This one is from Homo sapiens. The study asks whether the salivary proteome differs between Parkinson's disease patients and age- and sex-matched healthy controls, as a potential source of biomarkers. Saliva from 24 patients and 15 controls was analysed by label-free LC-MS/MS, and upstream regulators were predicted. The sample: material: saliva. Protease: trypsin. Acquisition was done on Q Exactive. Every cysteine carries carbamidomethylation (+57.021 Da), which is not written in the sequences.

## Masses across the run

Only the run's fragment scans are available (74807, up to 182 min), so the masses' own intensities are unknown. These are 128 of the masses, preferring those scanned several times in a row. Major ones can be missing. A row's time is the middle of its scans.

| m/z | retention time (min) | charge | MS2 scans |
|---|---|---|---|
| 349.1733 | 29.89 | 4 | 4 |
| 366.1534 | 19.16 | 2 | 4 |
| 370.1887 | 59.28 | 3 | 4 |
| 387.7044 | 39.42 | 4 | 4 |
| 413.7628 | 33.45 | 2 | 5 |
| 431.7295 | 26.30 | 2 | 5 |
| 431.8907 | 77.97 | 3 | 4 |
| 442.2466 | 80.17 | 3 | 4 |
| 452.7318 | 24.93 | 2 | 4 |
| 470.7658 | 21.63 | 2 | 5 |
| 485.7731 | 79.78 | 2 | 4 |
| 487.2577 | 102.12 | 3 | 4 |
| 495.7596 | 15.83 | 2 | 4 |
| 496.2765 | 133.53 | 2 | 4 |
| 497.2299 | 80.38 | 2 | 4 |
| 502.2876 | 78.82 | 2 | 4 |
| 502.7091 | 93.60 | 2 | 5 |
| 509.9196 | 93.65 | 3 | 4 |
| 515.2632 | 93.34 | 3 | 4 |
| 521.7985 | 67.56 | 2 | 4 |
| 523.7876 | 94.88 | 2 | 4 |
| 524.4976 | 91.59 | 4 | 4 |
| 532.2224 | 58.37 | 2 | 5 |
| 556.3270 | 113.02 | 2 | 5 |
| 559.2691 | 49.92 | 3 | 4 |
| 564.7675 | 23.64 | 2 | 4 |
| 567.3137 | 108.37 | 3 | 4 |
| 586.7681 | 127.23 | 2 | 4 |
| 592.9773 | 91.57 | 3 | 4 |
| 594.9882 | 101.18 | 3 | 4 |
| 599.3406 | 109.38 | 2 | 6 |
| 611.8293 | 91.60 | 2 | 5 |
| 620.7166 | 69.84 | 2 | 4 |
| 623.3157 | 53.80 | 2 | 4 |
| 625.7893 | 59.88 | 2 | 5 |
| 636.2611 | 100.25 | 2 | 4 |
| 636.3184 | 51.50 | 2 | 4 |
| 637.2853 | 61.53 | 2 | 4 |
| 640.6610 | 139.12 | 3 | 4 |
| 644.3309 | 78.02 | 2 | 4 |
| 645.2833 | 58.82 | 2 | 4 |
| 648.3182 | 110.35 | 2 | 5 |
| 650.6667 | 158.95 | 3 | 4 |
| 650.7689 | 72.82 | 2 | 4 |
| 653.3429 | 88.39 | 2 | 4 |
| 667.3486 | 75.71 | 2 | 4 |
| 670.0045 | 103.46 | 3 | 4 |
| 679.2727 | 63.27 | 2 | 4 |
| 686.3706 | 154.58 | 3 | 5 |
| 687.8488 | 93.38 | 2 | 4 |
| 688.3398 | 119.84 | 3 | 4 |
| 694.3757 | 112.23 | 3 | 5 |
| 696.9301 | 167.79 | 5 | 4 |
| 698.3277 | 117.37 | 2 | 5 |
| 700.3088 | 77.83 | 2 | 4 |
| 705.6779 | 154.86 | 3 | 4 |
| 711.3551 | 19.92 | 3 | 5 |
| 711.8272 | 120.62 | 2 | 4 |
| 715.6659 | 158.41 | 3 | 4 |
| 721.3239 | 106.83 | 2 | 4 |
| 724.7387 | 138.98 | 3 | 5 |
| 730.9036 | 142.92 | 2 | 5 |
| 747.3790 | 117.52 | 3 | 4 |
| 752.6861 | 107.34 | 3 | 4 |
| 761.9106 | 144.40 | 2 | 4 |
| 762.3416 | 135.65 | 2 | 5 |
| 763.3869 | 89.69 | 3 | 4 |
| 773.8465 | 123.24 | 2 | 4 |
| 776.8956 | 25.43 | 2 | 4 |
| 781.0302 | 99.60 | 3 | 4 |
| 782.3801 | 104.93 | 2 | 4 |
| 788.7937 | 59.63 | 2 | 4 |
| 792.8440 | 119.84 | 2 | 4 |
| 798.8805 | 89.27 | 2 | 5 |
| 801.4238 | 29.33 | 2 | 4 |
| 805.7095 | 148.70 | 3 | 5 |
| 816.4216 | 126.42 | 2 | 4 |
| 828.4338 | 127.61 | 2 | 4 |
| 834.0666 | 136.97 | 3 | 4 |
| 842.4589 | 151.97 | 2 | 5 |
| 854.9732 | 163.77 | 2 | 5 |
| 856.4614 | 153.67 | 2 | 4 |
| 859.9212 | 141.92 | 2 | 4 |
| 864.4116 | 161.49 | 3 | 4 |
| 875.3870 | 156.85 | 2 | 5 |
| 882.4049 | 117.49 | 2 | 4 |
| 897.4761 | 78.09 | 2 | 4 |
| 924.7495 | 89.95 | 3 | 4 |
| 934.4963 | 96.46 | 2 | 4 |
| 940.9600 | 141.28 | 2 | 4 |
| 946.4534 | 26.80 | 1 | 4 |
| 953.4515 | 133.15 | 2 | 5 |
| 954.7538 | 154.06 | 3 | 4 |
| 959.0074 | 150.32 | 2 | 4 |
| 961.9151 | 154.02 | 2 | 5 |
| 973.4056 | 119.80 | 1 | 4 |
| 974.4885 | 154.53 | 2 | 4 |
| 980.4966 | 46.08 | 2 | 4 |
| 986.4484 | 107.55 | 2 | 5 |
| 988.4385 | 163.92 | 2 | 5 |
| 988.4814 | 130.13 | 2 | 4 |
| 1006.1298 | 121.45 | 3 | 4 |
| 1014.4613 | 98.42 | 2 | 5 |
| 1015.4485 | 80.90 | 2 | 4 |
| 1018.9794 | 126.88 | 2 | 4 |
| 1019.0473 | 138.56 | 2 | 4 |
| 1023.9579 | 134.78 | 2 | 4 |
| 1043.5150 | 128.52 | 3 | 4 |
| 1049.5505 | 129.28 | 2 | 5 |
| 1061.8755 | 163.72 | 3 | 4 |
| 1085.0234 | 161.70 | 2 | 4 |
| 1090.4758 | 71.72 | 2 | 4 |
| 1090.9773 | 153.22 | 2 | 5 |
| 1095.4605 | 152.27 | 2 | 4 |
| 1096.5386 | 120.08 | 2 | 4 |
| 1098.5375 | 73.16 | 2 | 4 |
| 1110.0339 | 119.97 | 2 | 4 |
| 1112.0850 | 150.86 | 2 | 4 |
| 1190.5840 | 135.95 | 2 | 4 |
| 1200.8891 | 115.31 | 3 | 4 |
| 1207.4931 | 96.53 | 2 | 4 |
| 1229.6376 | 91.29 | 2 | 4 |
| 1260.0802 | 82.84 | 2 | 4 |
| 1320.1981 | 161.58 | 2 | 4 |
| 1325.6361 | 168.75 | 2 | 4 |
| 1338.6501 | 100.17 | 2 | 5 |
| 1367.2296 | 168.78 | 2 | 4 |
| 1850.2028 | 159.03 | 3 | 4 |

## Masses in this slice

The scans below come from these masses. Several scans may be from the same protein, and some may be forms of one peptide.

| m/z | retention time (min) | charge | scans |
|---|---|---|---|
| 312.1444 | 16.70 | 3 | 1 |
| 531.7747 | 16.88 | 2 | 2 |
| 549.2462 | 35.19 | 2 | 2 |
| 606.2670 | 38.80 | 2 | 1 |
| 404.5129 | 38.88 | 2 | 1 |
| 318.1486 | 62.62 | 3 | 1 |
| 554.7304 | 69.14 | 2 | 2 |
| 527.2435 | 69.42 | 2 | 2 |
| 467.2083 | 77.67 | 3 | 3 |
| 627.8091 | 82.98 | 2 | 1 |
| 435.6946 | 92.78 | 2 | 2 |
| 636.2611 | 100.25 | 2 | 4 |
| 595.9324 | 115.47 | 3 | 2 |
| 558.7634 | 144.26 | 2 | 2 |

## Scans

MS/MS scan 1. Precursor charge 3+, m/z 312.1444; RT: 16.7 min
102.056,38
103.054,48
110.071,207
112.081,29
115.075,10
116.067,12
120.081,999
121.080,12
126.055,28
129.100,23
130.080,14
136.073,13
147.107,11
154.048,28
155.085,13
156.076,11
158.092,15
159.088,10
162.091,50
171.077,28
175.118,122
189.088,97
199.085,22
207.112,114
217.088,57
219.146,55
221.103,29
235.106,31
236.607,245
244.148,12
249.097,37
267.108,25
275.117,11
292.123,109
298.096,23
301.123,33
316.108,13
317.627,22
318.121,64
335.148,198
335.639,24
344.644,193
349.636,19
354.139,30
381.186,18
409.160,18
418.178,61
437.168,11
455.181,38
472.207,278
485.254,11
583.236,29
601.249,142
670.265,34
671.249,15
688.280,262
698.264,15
Shortlist:
* VFSEHCR 0.99
Peak labels:
imm. F: 120.081
y3: 472.207
y5: 688.280
y3(2+): 236.607
imm. H: 110.071
y2: 335.148
y5(2+): 344.644
y4: 601.249
y1: 175.118
internal-FS-CO: 207.112
y4-H2O(2+): 292.123
y2-NH3: 318.121
y6(2+): 418.178
a2: 219.146
imm. E: 102.056
y3-NH3: 455.181
internal-EH-H2O: 249.097
y5-H2O: 670.265
internal-FS: 235.106
internal-SEH: 354.139
y4-H2O: 583.236
internal-EH: 267.108
y5-H2O(2+): 335.639
internal-HC: 298.096
y1-NH3: 158.092
y5-NH3: 671.249

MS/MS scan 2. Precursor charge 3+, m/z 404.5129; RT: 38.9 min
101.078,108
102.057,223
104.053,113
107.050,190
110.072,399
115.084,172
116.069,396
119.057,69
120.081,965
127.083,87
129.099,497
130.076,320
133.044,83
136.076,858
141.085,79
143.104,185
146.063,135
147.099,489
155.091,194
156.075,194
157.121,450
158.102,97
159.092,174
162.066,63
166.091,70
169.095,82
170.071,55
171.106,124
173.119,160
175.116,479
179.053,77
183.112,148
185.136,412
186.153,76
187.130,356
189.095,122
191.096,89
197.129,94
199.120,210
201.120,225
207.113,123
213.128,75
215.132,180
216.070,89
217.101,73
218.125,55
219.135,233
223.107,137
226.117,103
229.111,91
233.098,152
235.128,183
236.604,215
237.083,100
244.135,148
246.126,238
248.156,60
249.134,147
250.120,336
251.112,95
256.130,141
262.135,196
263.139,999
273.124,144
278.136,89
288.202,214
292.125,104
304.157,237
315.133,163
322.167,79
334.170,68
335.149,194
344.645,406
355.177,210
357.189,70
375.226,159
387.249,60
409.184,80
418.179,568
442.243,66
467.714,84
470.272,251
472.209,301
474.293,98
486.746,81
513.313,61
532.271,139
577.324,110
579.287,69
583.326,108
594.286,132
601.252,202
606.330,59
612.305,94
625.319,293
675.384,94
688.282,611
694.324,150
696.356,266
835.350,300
Relative to scan 1, this peptide measures about 277.11 Da heavier. Shared peaks include that scan's y1, y2, y3, y4, y5, y5(2+) and y6(2+).
Shortlist:
* NYVFSEHCR 0.99
Peak labels:
imm. F: 120.081
imm. Y: 136.076
y5: 688.282
y6(2+): 418.179
y1: 175.116
y5(2+): 344.645
imm. H: 110.072
a2: 250.120
y3: 472.209
y6: 835.350
y4: 601.252
y2: 335.149
y4-H2O(2+): 292.125
y7(2+): 467.714
imm. C(cam): 133.044

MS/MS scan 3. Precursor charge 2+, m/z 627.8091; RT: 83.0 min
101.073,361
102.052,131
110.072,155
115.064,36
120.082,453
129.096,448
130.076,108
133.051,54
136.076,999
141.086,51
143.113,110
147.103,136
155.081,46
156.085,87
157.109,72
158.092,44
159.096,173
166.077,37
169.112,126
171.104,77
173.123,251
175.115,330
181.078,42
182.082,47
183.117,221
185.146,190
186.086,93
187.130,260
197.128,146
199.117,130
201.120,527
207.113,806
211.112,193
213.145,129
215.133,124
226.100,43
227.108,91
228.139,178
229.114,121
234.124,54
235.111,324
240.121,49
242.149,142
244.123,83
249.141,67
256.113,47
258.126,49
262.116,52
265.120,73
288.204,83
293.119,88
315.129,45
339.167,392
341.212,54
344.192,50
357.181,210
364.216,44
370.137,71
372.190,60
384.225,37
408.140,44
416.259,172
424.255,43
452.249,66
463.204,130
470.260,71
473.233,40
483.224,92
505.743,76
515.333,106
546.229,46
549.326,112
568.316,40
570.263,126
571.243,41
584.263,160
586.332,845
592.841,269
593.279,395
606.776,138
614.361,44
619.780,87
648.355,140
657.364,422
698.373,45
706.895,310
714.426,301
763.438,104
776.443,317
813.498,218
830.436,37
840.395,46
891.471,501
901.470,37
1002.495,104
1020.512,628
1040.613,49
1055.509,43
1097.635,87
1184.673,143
Shortlist:
* AYEDFNVQLR 0.99
Peak labels:
imm. Y: 136.076
a2: 207.113
y8: 1020.512
y7: 891.471
imm. F: 120.082
b2: 235.111
y6: 776.443
y3: 416.259
y4: 515.333
y8-H2O: 1002.495
y2: 288.204
y1-H2O: 157.109
y1-NH3: 158.092
internal-YED: 408.140

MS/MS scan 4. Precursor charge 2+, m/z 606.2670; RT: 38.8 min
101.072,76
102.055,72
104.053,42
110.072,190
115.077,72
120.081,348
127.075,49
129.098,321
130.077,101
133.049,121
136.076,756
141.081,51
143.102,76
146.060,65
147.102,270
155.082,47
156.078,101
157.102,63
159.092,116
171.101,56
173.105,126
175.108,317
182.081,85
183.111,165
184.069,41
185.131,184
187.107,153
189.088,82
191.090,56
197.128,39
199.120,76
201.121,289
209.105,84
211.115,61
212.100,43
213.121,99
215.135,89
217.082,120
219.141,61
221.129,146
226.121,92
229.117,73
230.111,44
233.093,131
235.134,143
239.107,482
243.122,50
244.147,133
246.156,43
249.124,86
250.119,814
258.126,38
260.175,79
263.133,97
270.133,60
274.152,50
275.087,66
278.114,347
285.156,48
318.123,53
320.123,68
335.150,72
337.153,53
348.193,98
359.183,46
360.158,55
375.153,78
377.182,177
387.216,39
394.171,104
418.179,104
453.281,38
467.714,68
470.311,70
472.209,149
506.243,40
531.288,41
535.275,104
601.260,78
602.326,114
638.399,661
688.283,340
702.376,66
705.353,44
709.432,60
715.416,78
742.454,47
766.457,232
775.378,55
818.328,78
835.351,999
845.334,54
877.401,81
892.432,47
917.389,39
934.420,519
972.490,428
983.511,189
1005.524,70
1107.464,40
Same neutral mass as scan 2, at another charge and at about the same time. Recurring here: scan 2's y2, y3, y5, y6, y6(2+) and y7(2+).
Shortlist:
* NYVFSEHCR 0.99
Peak labels:
y6: 835.351
a2: 250.119
imm. Y: 136.076
y7: 934.420
imm. F: 120.081
b2: 278.114
y5: 688.283
imm. H: 110.072
b3: 377.182
y3: 472.209
y6(2+): 418.179
y6-NH3: 818.328
imm. E: 102.055
y2: 335.150
y7(2+): 467.714
b3-NH3: 360.158
y2-NH3: 318.123
b4-H2O: 506.243
y7-NH3: 917.389

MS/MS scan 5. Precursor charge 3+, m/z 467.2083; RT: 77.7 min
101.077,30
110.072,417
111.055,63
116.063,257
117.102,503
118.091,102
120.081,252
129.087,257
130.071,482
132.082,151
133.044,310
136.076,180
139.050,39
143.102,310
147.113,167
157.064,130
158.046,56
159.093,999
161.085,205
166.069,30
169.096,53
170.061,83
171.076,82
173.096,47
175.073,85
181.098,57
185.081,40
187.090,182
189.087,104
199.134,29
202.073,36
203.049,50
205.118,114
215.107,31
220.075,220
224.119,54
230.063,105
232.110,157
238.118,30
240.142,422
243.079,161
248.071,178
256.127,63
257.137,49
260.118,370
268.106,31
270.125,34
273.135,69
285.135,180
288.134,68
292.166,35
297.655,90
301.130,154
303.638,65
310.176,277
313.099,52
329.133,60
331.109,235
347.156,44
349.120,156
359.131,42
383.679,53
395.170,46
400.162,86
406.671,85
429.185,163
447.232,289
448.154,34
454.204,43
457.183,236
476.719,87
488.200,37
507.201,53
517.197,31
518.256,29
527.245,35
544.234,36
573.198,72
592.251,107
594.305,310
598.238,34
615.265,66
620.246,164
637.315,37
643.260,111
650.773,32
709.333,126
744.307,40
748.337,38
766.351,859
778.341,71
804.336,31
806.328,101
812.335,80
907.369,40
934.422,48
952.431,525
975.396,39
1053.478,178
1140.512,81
Shortlist:
* VCSTWGDFHYK 0.99
Peak labels:
imm. W: 159.093
y6: 766.351
y7: 952.431
imm. H: 110.072
y4: 594.305
imm. C(cam): 133.044
y3: 447.232
y2: 310.176
imm. F: 120.081
internal-GDFH: 457.183
internal-CST-H2O: 331.109
imm. Y: 136.076
y8: 1053.478
y1: 147.113
a2: 232.110
internal-CST: 349.120
y5: 709.333
y4(2+): 297.655
y7(2+): 476.719
internal-DFH: 400.162
y9: 1140.512
y3(2+): 224.119
y6(2+): 383.679
y7-H2O: 934.422
y6-H2O: 748.337
y2-H2O: 292.166
y8(2+): 527.245
y10(2+): 650.773

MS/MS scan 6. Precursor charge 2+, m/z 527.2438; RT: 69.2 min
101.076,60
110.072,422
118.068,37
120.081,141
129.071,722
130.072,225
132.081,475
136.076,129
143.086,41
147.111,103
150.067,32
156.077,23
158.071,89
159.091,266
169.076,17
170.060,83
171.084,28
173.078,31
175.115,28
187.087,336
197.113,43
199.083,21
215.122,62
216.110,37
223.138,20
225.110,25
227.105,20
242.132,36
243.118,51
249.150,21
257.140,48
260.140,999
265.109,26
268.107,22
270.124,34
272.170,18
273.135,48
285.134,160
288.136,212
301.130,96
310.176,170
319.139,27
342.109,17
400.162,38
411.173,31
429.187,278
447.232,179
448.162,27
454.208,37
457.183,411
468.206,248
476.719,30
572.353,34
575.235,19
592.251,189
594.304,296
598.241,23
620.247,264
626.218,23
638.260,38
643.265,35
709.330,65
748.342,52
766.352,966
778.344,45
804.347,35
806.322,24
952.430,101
Compared with scan 5, the neutral mass is about 346.13 Da lighter. Shared peaks include scan 5's y1, y2, y3, y4, y5, y6, y7 and y7(2+).
Shortlist:
* TWGDFHYK 0.99
Peak labels:
a2: 260.140
y6: 766.352
imm. H: 110.072
internal-GDFH: 457.183
y4: 594.304
imm. W: 159.091
y7-NH3(2+): 468.206
b2: 288.136
y3: 447.232
y2: 310.176
internal-FH: 285.134
imm. F: 120.081
imm. Y: 136.076
y1: 147.111
y7: 952.430
internal-HY: 301.130
y5: 709.330
y6-H2O: 748.342
internal-HY-CO: 273.135
internal-FH-CO: 257.140
internal-DFH: 400.162
b2-H2O: 270.124
y7(2+): 476.719

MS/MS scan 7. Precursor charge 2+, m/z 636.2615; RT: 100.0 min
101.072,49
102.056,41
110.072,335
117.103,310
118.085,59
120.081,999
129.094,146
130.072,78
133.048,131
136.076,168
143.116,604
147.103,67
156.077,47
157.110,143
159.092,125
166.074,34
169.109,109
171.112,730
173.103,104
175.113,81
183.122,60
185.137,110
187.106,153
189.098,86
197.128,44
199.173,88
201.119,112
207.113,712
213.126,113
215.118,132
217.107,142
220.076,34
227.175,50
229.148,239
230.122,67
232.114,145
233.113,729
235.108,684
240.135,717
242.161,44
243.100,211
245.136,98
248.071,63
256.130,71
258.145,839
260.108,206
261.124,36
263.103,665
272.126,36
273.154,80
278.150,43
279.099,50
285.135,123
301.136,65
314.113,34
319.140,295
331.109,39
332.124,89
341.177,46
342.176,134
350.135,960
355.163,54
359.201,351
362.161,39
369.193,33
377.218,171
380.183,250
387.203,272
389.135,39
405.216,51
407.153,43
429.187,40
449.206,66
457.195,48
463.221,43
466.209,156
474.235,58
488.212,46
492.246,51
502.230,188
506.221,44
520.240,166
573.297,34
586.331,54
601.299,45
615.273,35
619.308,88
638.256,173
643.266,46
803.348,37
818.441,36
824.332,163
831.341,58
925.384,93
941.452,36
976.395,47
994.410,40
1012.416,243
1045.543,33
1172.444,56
Against scan 5, the neutral mass is about 128.09 Da lighter. Shifted by that mass: that scan's y3 to 319.140 (y2 here), y4 to 466.209 (y3 here), y6 to 638.256 (y5 here), y7 to 824.332 (y6 here), y8 to 925.384 (y7 here).
Shortlist:
* VCSTWGDFHY 0.95
Peak labels:
imm. F: 120.081
imm. H: 110.072
y2: 319.140
y8: 1012.416
b2: 260.108
y5: 638.256
imm. Y: 136.076
y6: 824.332
y3: 466.209
a2: 232.114
imm. W: 159.092
y7: 925.384
y9: 1172.444
y8-H2O: 994.410

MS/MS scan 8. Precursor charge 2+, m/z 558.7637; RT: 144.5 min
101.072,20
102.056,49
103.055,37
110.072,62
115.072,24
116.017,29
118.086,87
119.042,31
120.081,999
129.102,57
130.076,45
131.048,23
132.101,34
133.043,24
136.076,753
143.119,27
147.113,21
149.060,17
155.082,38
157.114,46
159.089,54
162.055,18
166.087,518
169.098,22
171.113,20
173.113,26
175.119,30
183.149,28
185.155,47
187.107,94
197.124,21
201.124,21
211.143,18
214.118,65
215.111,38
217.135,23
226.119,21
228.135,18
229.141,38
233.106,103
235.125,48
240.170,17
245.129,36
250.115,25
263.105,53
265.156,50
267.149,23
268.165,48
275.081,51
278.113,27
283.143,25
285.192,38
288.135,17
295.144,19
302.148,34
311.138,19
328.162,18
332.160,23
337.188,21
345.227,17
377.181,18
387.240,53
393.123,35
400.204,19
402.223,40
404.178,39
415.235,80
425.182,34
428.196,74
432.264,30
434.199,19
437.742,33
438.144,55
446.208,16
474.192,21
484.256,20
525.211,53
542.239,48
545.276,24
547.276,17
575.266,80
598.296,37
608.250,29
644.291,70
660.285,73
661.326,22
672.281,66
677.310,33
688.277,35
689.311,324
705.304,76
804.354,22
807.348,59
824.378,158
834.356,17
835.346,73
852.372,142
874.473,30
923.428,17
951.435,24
Shortlist:
* FPGLCNYVF 0.99
Peak labels:
imm. F: 120.081
imm. Y: 136.076
y1: 166.087
b6: 689.311
a7: 824.378
b7: 852.372
b4: 415.235
b5: 575.266
internal-PGLCNY: 705.304
internal-PGLC: 428.196
b7-NH3: 835.346
b6-NH3: 672.281
internal-CNY: 438.144
a4: 387.240
internal-CN: 275.081
y2: 265.156
internal-PGL: 268.165
internal-PGLCN: 542.239
internal-PG: 155.082
b2: 245.129
b3: 302.148
internal-GL-CO: 143.119
internal-NY: 278.113
imm. C(cam): 133.043
b8: 951.435
a2: 217.135
internal-GL: 171.113
internal-NYV: 377.181
b7-H2O: 834.356

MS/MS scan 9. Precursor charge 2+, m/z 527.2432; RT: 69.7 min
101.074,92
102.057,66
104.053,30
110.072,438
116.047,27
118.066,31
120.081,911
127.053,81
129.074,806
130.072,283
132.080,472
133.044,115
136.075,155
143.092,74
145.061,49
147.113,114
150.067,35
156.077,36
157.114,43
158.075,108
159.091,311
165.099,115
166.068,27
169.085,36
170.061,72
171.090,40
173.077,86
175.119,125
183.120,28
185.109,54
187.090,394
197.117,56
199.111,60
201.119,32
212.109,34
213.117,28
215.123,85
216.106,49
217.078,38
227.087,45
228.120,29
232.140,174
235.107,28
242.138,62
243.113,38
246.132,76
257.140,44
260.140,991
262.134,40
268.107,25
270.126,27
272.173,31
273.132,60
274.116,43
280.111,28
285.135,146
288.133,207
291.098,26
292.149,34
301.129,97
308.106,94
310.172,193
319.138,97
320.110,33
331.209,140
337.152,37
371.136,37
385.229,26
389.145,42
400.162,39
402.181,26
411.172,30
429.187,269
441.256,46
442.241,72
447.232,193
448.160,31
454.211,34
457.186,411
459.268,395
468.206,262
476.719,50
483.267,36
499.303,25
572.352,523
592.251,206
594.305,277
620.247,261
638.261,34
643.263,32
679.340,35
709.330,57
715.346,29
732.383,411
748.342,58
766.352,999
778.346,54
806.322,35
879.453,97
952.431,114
Same precursor as scan 6. Shared peaks include scan 6's y1, y2, y3, y4, y5, y6, y7 and y7(2+).
Shortlist:
* TWGDFHYK 0.99
Peak labels:
y6: 766.352
a2: 260.140
imm. F: 120.081
imm. H: 110.072
internal-GDFH: 457.186
imm. W: 159.091
y4: 594.305
y7-NH3(2+): 468.206
b2: 288.133
y2: 310.172
y3: 447.232
imm. Y: 136.075
y1: 147.113
y7: 952.431
y6-H2O: 748.342
y5: 709.330
y7(2+): 476.719
internal-DFH: 400.162
b2-H2O: 270.126

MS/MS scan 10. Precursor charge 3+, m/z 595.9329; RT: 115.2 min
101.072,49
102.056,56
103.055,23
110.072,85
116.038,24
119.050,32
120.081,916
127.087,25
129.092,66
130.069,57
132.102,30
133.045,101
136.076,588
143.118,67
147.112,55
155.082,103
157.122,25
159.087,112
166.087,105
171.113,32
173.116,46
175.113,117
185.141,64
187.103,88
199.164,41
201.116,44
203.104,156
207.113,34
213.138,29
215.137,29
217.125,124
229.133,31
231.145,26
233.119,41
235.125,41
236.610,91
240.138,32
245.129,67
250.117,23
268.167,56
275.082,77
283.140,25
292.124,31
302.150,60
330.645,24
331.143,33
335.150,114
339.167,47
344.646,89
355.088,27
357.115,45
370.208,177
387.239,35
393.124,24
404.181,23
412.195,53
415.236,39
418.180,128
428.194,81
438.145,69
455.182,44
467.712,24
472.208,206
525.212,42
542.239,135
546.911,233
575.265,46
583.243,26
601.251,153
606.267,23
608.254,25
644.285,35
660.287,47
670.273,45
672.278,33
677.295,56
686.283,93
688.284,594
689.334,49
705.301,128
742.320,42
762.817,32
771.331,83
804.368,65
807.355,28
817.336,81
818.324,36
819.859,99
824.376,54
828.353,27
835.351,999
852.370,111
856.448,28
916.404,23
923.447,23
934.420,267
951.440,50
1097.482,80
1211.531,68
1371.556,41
Relative to scan 4, this peptide measures about 574.26 Da heavier. Recurring here: scan 4's y2, y3, y5, y6, y6(2+), y7 and y7(2+). Moved by the same mass: scan 4's b2 to 852.370 (b7 here), b3 to 951.440 (b8 here).
Shortlist:
* FPGLCNYVFSEHCR 0.99
Peak labels:
y6: 835.351
imm. F: 120.081
y5: 688.284
imm. Y: 136.076
y7: 934.420
y13(3+): 546.911
y3: 472.208
y4: 601.251
internal-PGLCN: 542.239
y6(2+): 418.180
internal-PGLCNY: 705.301
y2: 335.150
b7: 852.370
internal-PG: 155.082
y13(2+): 819.859
y10(2+): 686.283
y3(2+): 236.610
y5(2+): 344.646
imm. H: 110.072
y12(2+): 771.331
internal-PGLC: 428.194
y6-H2O: 817.336
y8: 1097.482
internal-CN: 275.082
internal-CNY: 438.145
y9: 1211.531
b2: 245.129
internal-GL-CO: 143.118
b3: 302.150
internal-PGL: 268.167
imm. E: 102.056
a7: 824.376
b8: 951.440
b5: 575.265
y5-H2O: 670.273
y3-NH3: 455.182
y10: 1371.556
b4: 415.236
y6-NH3: 818.324
a4: 387.239
internal-GLC: 331.143
b6-NH3: 672.278
internal-GL: 171.113
y12-NH3(2+): 762.817
y4-H2O(2+): 292.124
y4-H2O: 583.243
internal-PG-CO: 127.087
y7(2+): 467.712
y9(2+): 606.267
y7-H2O: 916.404
a8: 923.447

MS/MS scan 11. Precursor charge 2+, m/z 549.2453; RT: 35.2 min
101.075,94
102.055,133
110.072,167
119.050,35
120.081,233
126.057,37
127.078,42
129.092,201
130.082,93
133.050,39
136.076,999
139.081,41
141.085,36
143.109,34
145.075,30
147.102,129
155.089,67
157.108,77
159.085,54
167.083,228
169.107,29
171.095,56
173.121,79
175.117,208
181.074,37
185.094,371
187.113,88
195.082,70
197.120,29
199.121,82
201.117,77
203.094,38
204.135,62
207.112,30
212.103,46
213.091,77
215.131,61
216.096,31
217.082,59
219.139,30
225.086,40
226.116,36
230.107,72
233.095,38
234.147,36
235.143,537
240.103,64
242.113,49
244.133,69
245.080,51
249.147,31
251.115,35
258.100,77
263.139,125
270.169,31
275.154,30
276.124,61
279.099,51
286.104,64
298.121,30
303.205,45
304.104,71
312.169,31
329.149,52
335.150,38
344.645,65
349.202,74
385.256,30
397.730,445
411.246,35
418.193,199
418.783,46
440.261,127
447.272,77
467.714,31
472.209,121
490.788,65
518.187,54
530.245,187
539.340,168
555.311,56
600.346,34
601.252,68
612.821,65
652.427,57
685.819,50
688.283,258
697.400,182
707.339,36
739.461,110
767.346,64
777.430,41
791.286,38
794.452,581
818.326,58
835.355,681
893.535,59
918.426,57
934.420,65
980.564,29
Compared with scan 2, this peptide measures about 114.04 Da lighter. Shared peaks include that scan's y1, y2, y3, y4, y5, y5(2+), y6 and y7(2+).
Shortlist:
* YVFSEHCR 0.99
Peak labels:
imm. Y: 136.076
y6: 835.355
a2: 235.143
y5: 688.283
imm. F: 120.081
y1: 175.117
imm. H: 110.072
imm. E: 102.055
b2: 263.139
y3: 472.209
y1-H2O: 157.108
y4: 601.252
y5(2+): 344.645
y7: 934.420
y6-NH3: 818.326
y2: 335.150
y7(2+): 467.714

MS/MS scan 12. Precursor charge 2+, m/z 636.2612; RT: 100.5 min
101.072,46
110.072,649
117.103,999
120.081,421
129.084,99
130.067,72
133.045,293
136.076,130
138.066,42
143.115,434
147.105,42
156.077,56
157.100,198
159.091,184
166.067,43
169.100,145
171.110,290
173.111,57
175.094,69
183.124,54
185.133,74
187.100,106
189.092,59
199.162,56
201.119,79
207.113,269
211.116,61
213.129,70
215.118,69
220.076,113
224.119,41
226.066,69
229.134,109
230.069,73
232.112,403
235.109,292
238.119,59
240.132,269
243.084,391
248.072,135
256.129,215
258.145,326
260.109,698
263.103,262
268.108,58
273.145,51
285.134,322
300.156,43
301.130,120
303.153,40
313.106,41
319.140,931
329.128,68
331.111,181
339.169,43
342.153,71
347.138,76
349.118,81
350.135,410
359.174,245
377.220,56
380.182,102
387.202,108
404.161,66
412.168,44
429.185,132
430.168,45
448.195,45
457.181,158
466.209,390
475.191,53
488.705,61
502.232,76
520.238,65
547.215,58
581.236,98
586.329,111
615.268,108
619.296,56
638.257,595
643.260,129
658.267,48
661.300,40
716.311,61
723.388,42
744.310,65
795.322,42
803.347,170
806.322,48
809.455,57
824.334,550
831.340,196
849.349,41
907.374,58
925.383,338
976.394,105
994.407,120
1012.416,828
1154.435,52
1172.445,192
Same precursor as scan 7 and at about the same time. Recurring here: that scan's b2, y2, y3, y5, y6, y7, y8 and y9.
Shortlist:
* VCSTWGDFHY 0.99
Peak labels:
y2: 319.140
y8: 1012.416
b2: 260.109
imm. H: 110.072
y5: 638.257
y6: 824.334
imm. F: 120.081
a2: 232.112
y3: 466.209
y7: 925.383
internal-FH: 285.134
internal-DF-CO: 235.109
internal-DF: 263.103
y9: 1172.445
imm. W: 159.091
internal-GDFH: 457.181
internal-CS: 248.072
imm. Y: 136.076
y8-H2O: 994.407
y2-H2O: 301.130
internal-CS-CO: 220.076
y4: 581.236
internal-CST: 349.118
b3: 347.138
b3-H2O: 329.128
y7-H2O: 907.374
y9-H2O: 1154.435
b7: 806.322
y3-H2O: 448.195

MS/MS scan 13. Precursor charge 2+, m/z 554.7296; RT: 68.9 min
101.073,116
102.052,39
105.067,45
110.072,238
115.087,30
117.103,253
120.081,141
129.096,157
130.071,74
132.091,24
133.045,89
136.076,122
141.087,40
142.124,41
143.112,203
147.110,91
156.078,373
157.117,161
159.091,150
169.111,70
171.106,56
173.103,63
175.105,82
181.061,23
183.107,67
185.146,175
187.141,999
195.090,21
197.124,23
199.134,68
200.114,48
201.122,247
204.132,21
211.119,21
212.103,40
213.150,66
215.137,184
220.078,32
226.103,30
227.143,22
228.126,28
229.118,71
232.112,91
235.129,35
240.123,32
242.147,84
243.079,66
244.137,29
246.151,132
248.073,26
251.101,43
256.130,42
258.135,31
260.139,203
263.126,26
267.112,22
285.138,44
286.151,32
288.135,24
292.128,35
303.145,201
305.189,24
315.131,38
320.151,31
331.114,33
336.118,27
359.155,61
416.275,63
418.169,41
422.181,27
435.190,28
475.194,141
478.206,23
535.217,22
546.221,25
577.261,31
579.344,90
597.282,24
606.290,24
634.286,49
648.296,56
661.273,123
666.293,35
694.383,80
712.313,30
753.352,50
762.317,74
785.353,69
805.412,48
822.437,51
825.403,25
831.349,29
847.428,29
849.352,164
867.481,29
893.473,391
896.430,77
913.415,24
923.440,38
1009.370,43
Compared with scan 12, the neutral mass is about 163.06 Da lighter. Moved by the same mass: that scan's y2 to 156.078 (y1 here), y3 to 303.145 (y2 here), y4 to 418.169 (y3 here), y5 to 475.194 (y4 here), y6 to 661.273 (y5 here).
Shortlist:
* VCSTWGDFH 0.99
Peak labels:
y1: 156.078
imm. H: 110.072
y2: 303.145
y7: 849.352
imm. W: 159.091
y4: 475.194
imm. F: 120.081
y5: 661.273
a2: 232.112
y6: 762.317
y8: 1009.370
y3: 418.169
y7-H2O: 831.349
prec-NH3(2+): 546.221

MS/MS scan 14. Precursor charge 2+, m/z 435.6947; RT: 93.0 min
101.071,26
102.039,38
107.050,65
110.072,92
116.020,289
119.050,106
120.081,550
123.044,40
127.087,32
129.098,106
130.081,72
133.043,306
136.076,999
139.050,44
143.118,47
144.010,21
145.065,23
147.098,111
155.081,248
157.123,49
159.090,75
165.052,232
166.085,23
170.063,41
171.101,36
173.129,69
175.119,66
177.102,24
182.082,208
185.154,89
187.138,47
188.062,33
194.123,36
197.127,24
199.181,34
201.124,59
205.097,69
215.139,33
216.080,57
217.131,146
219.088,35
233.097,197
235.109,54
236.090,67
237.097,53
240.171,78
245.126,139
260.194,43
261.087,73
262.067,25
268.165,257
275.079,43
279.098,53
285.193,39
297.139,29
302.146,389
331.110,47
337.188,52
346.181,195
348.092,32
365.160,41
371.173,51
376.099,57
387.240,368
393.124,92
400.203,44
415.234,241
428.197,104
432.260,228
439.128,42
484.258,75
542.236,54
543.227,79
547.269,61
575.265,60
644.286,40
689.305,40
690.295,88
Against scan 8, this peptide measures about 246.14 Da lighter. Recurring here: scan 8's b2, b3, b4, b5 and b6.
Shortlist:
* FPGLCNY 0.90
Peak labels:
imm. Y: 136.076
imm. F: 120.081
b3: 302.146
a4: 387.240
imm. C(cam): 133.043
internal-PGL: 268.165
b4: 415.234
y1: 182.082
a2: 217.131
b2: 245.126
internal-PGLC: 428.197
a5: 547.269
b5: 575.265
internal-PGLCN: 542.236
y2-NH3: 279.098
y3-NH3: 439.128
b6: 689.305

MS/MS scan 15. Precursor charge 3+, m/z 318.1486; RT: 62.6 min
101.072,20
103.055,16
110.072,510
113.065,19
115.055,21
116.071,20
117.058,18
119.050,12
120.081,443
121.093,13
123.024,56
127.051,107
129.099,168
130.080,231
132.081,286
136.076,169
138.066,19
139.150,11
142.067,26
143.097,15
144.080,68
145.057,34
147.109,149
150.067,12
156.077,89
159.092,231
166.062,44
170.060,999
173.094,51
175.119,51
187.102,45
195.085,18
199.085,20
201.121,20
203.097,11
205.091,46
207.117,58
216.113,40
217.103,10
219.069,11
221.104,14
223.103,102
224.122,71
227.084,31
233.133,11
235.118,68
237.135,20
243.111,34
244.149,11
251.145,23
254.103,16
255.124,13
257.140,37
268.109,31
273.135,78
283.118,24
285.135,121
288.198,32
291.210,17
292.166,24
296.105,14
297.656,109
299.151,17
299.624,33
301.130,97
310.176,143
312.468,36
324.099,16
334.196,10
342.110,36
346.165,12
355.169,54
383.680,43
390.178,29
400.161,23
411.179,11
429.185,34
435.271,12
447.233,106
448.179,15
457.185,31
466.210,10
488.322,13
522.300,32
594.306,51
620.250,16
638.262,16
Against scan 9, the neutral mass is about 101.05 Da lighter. The peaks in common include that scan's y2, y3 and y4.
Shortlist:
* WGDFHYK 0.90
Peak labels:
imm. H: 110.072
imm. F: 120.081
imm. W: 159.092
imm. Y: 136.076
y2: 310.176
y4(2+): 297.656
y3: 447.233
y3(2+): 224.122
y5(2+): 355.169
y4: 594.306
y6(2+): 383.680
a2: 216.113
internal-GDFH: 457.185
y2-H2O: 292.166
internal-DFH: 400.161
y5-H2O(2+): 346.165

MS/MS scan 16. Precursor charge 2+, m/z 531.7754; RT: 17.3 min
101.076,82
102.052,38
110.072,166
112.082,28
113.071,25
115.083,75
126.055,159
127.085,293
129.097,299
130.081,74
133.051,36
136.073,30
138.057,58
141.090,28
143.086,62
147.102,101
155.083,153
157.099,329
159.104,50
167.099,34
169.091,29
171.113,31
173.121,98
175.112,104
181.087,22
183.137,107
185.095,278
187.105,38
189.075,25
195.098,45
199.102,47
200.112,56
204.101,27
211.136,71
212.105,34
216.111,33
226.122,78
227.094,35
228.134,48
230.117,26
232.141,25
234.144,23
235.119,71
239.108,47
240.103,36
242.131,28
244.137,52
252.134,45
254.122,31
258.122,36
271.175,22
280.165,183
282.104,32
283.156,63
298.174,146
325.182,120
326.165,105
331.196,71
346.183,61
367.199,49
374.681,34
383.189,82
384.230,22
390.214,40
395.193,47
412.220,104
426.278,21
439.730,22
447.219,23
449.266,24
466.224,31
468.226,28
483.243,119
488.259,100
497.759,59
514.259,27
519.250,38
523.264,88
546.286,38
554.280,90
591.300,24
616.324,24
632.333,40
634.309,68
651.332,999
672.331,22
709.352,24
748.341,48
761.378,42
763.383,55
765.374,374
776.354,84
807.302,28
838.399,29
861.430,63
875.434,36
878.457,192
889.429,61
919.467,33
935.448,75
Shortlist:
* SPLNPAHNGR 0.99
Peak labels:
y6: 651.332
y7: 765.374
a2: 157.099
b2: 185.095
y8: 878.457
b3-H2O: 280.165
imm. H: 110.072
b3: 298.174
y4: 483.243
y6(2+): 326.165
b4: 412.220
y9(2+): 488.259
y5: 554.280
prec-NH3(2+): 523.264
y7(2+): 383.189
y6-NH3: 634.309
y8-NH3: 861.430
y3: 346.183
internal-LN: 228.134
y7-NH3: 748.341
b4-NH3: 395.193
y7-NH3(2+): 374.681
y2: 232.141
y8(2+): 439.730

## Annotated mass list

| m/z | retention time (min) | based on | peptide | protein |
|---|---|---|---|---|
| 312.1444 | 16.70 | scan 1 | VFSEHCR | MUC5B |
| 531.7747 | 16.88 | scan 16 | SPLNPAHNGR | MUC5B |
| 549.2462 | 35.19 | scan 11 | YVFSEHCR | MUC5B |
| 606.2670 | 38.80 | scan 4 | NYVFSEHCR | MUC5B |
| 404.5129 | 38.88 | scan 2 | NYVFSEHCR | MUC5B |
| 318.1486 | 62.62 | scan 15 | WGDFHYK | MUC5B |
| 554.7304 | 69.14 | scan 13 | VCSTWGDFH | MUC5B |
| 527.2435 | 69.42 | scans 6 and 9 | TWGDFHYK | MUC5B |
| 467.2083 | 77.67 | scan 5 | VCSTWGDFHYK | MUC5B |
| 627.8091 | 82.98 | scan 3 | AYEDFNVQLR | MUC5B |
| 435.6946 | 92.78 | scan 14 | FPGLCNY | MUC5B (or a close relative) |
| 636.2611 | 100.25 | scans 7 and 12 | VCSTWGDFHY | MUC5B |
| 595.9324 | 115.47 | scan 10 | FPGLCNYVFSEHCR | MUC5B |
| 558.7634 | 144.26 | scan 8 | FPGLCNYVF | MUC5B (or a close relative) |

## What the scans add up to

- Scans 1, 2, 3, 4, 5, 6, 7, 8, 9, 10, 11, 12, 13, 14, 15 and 16: 13 peptides of Mucin-5B (MUC5B, Q9HC84). These scans cover residues 66-86, 95-108 and 110-119 of its 5762 residues. 2 of the peptides could also come from a close relative.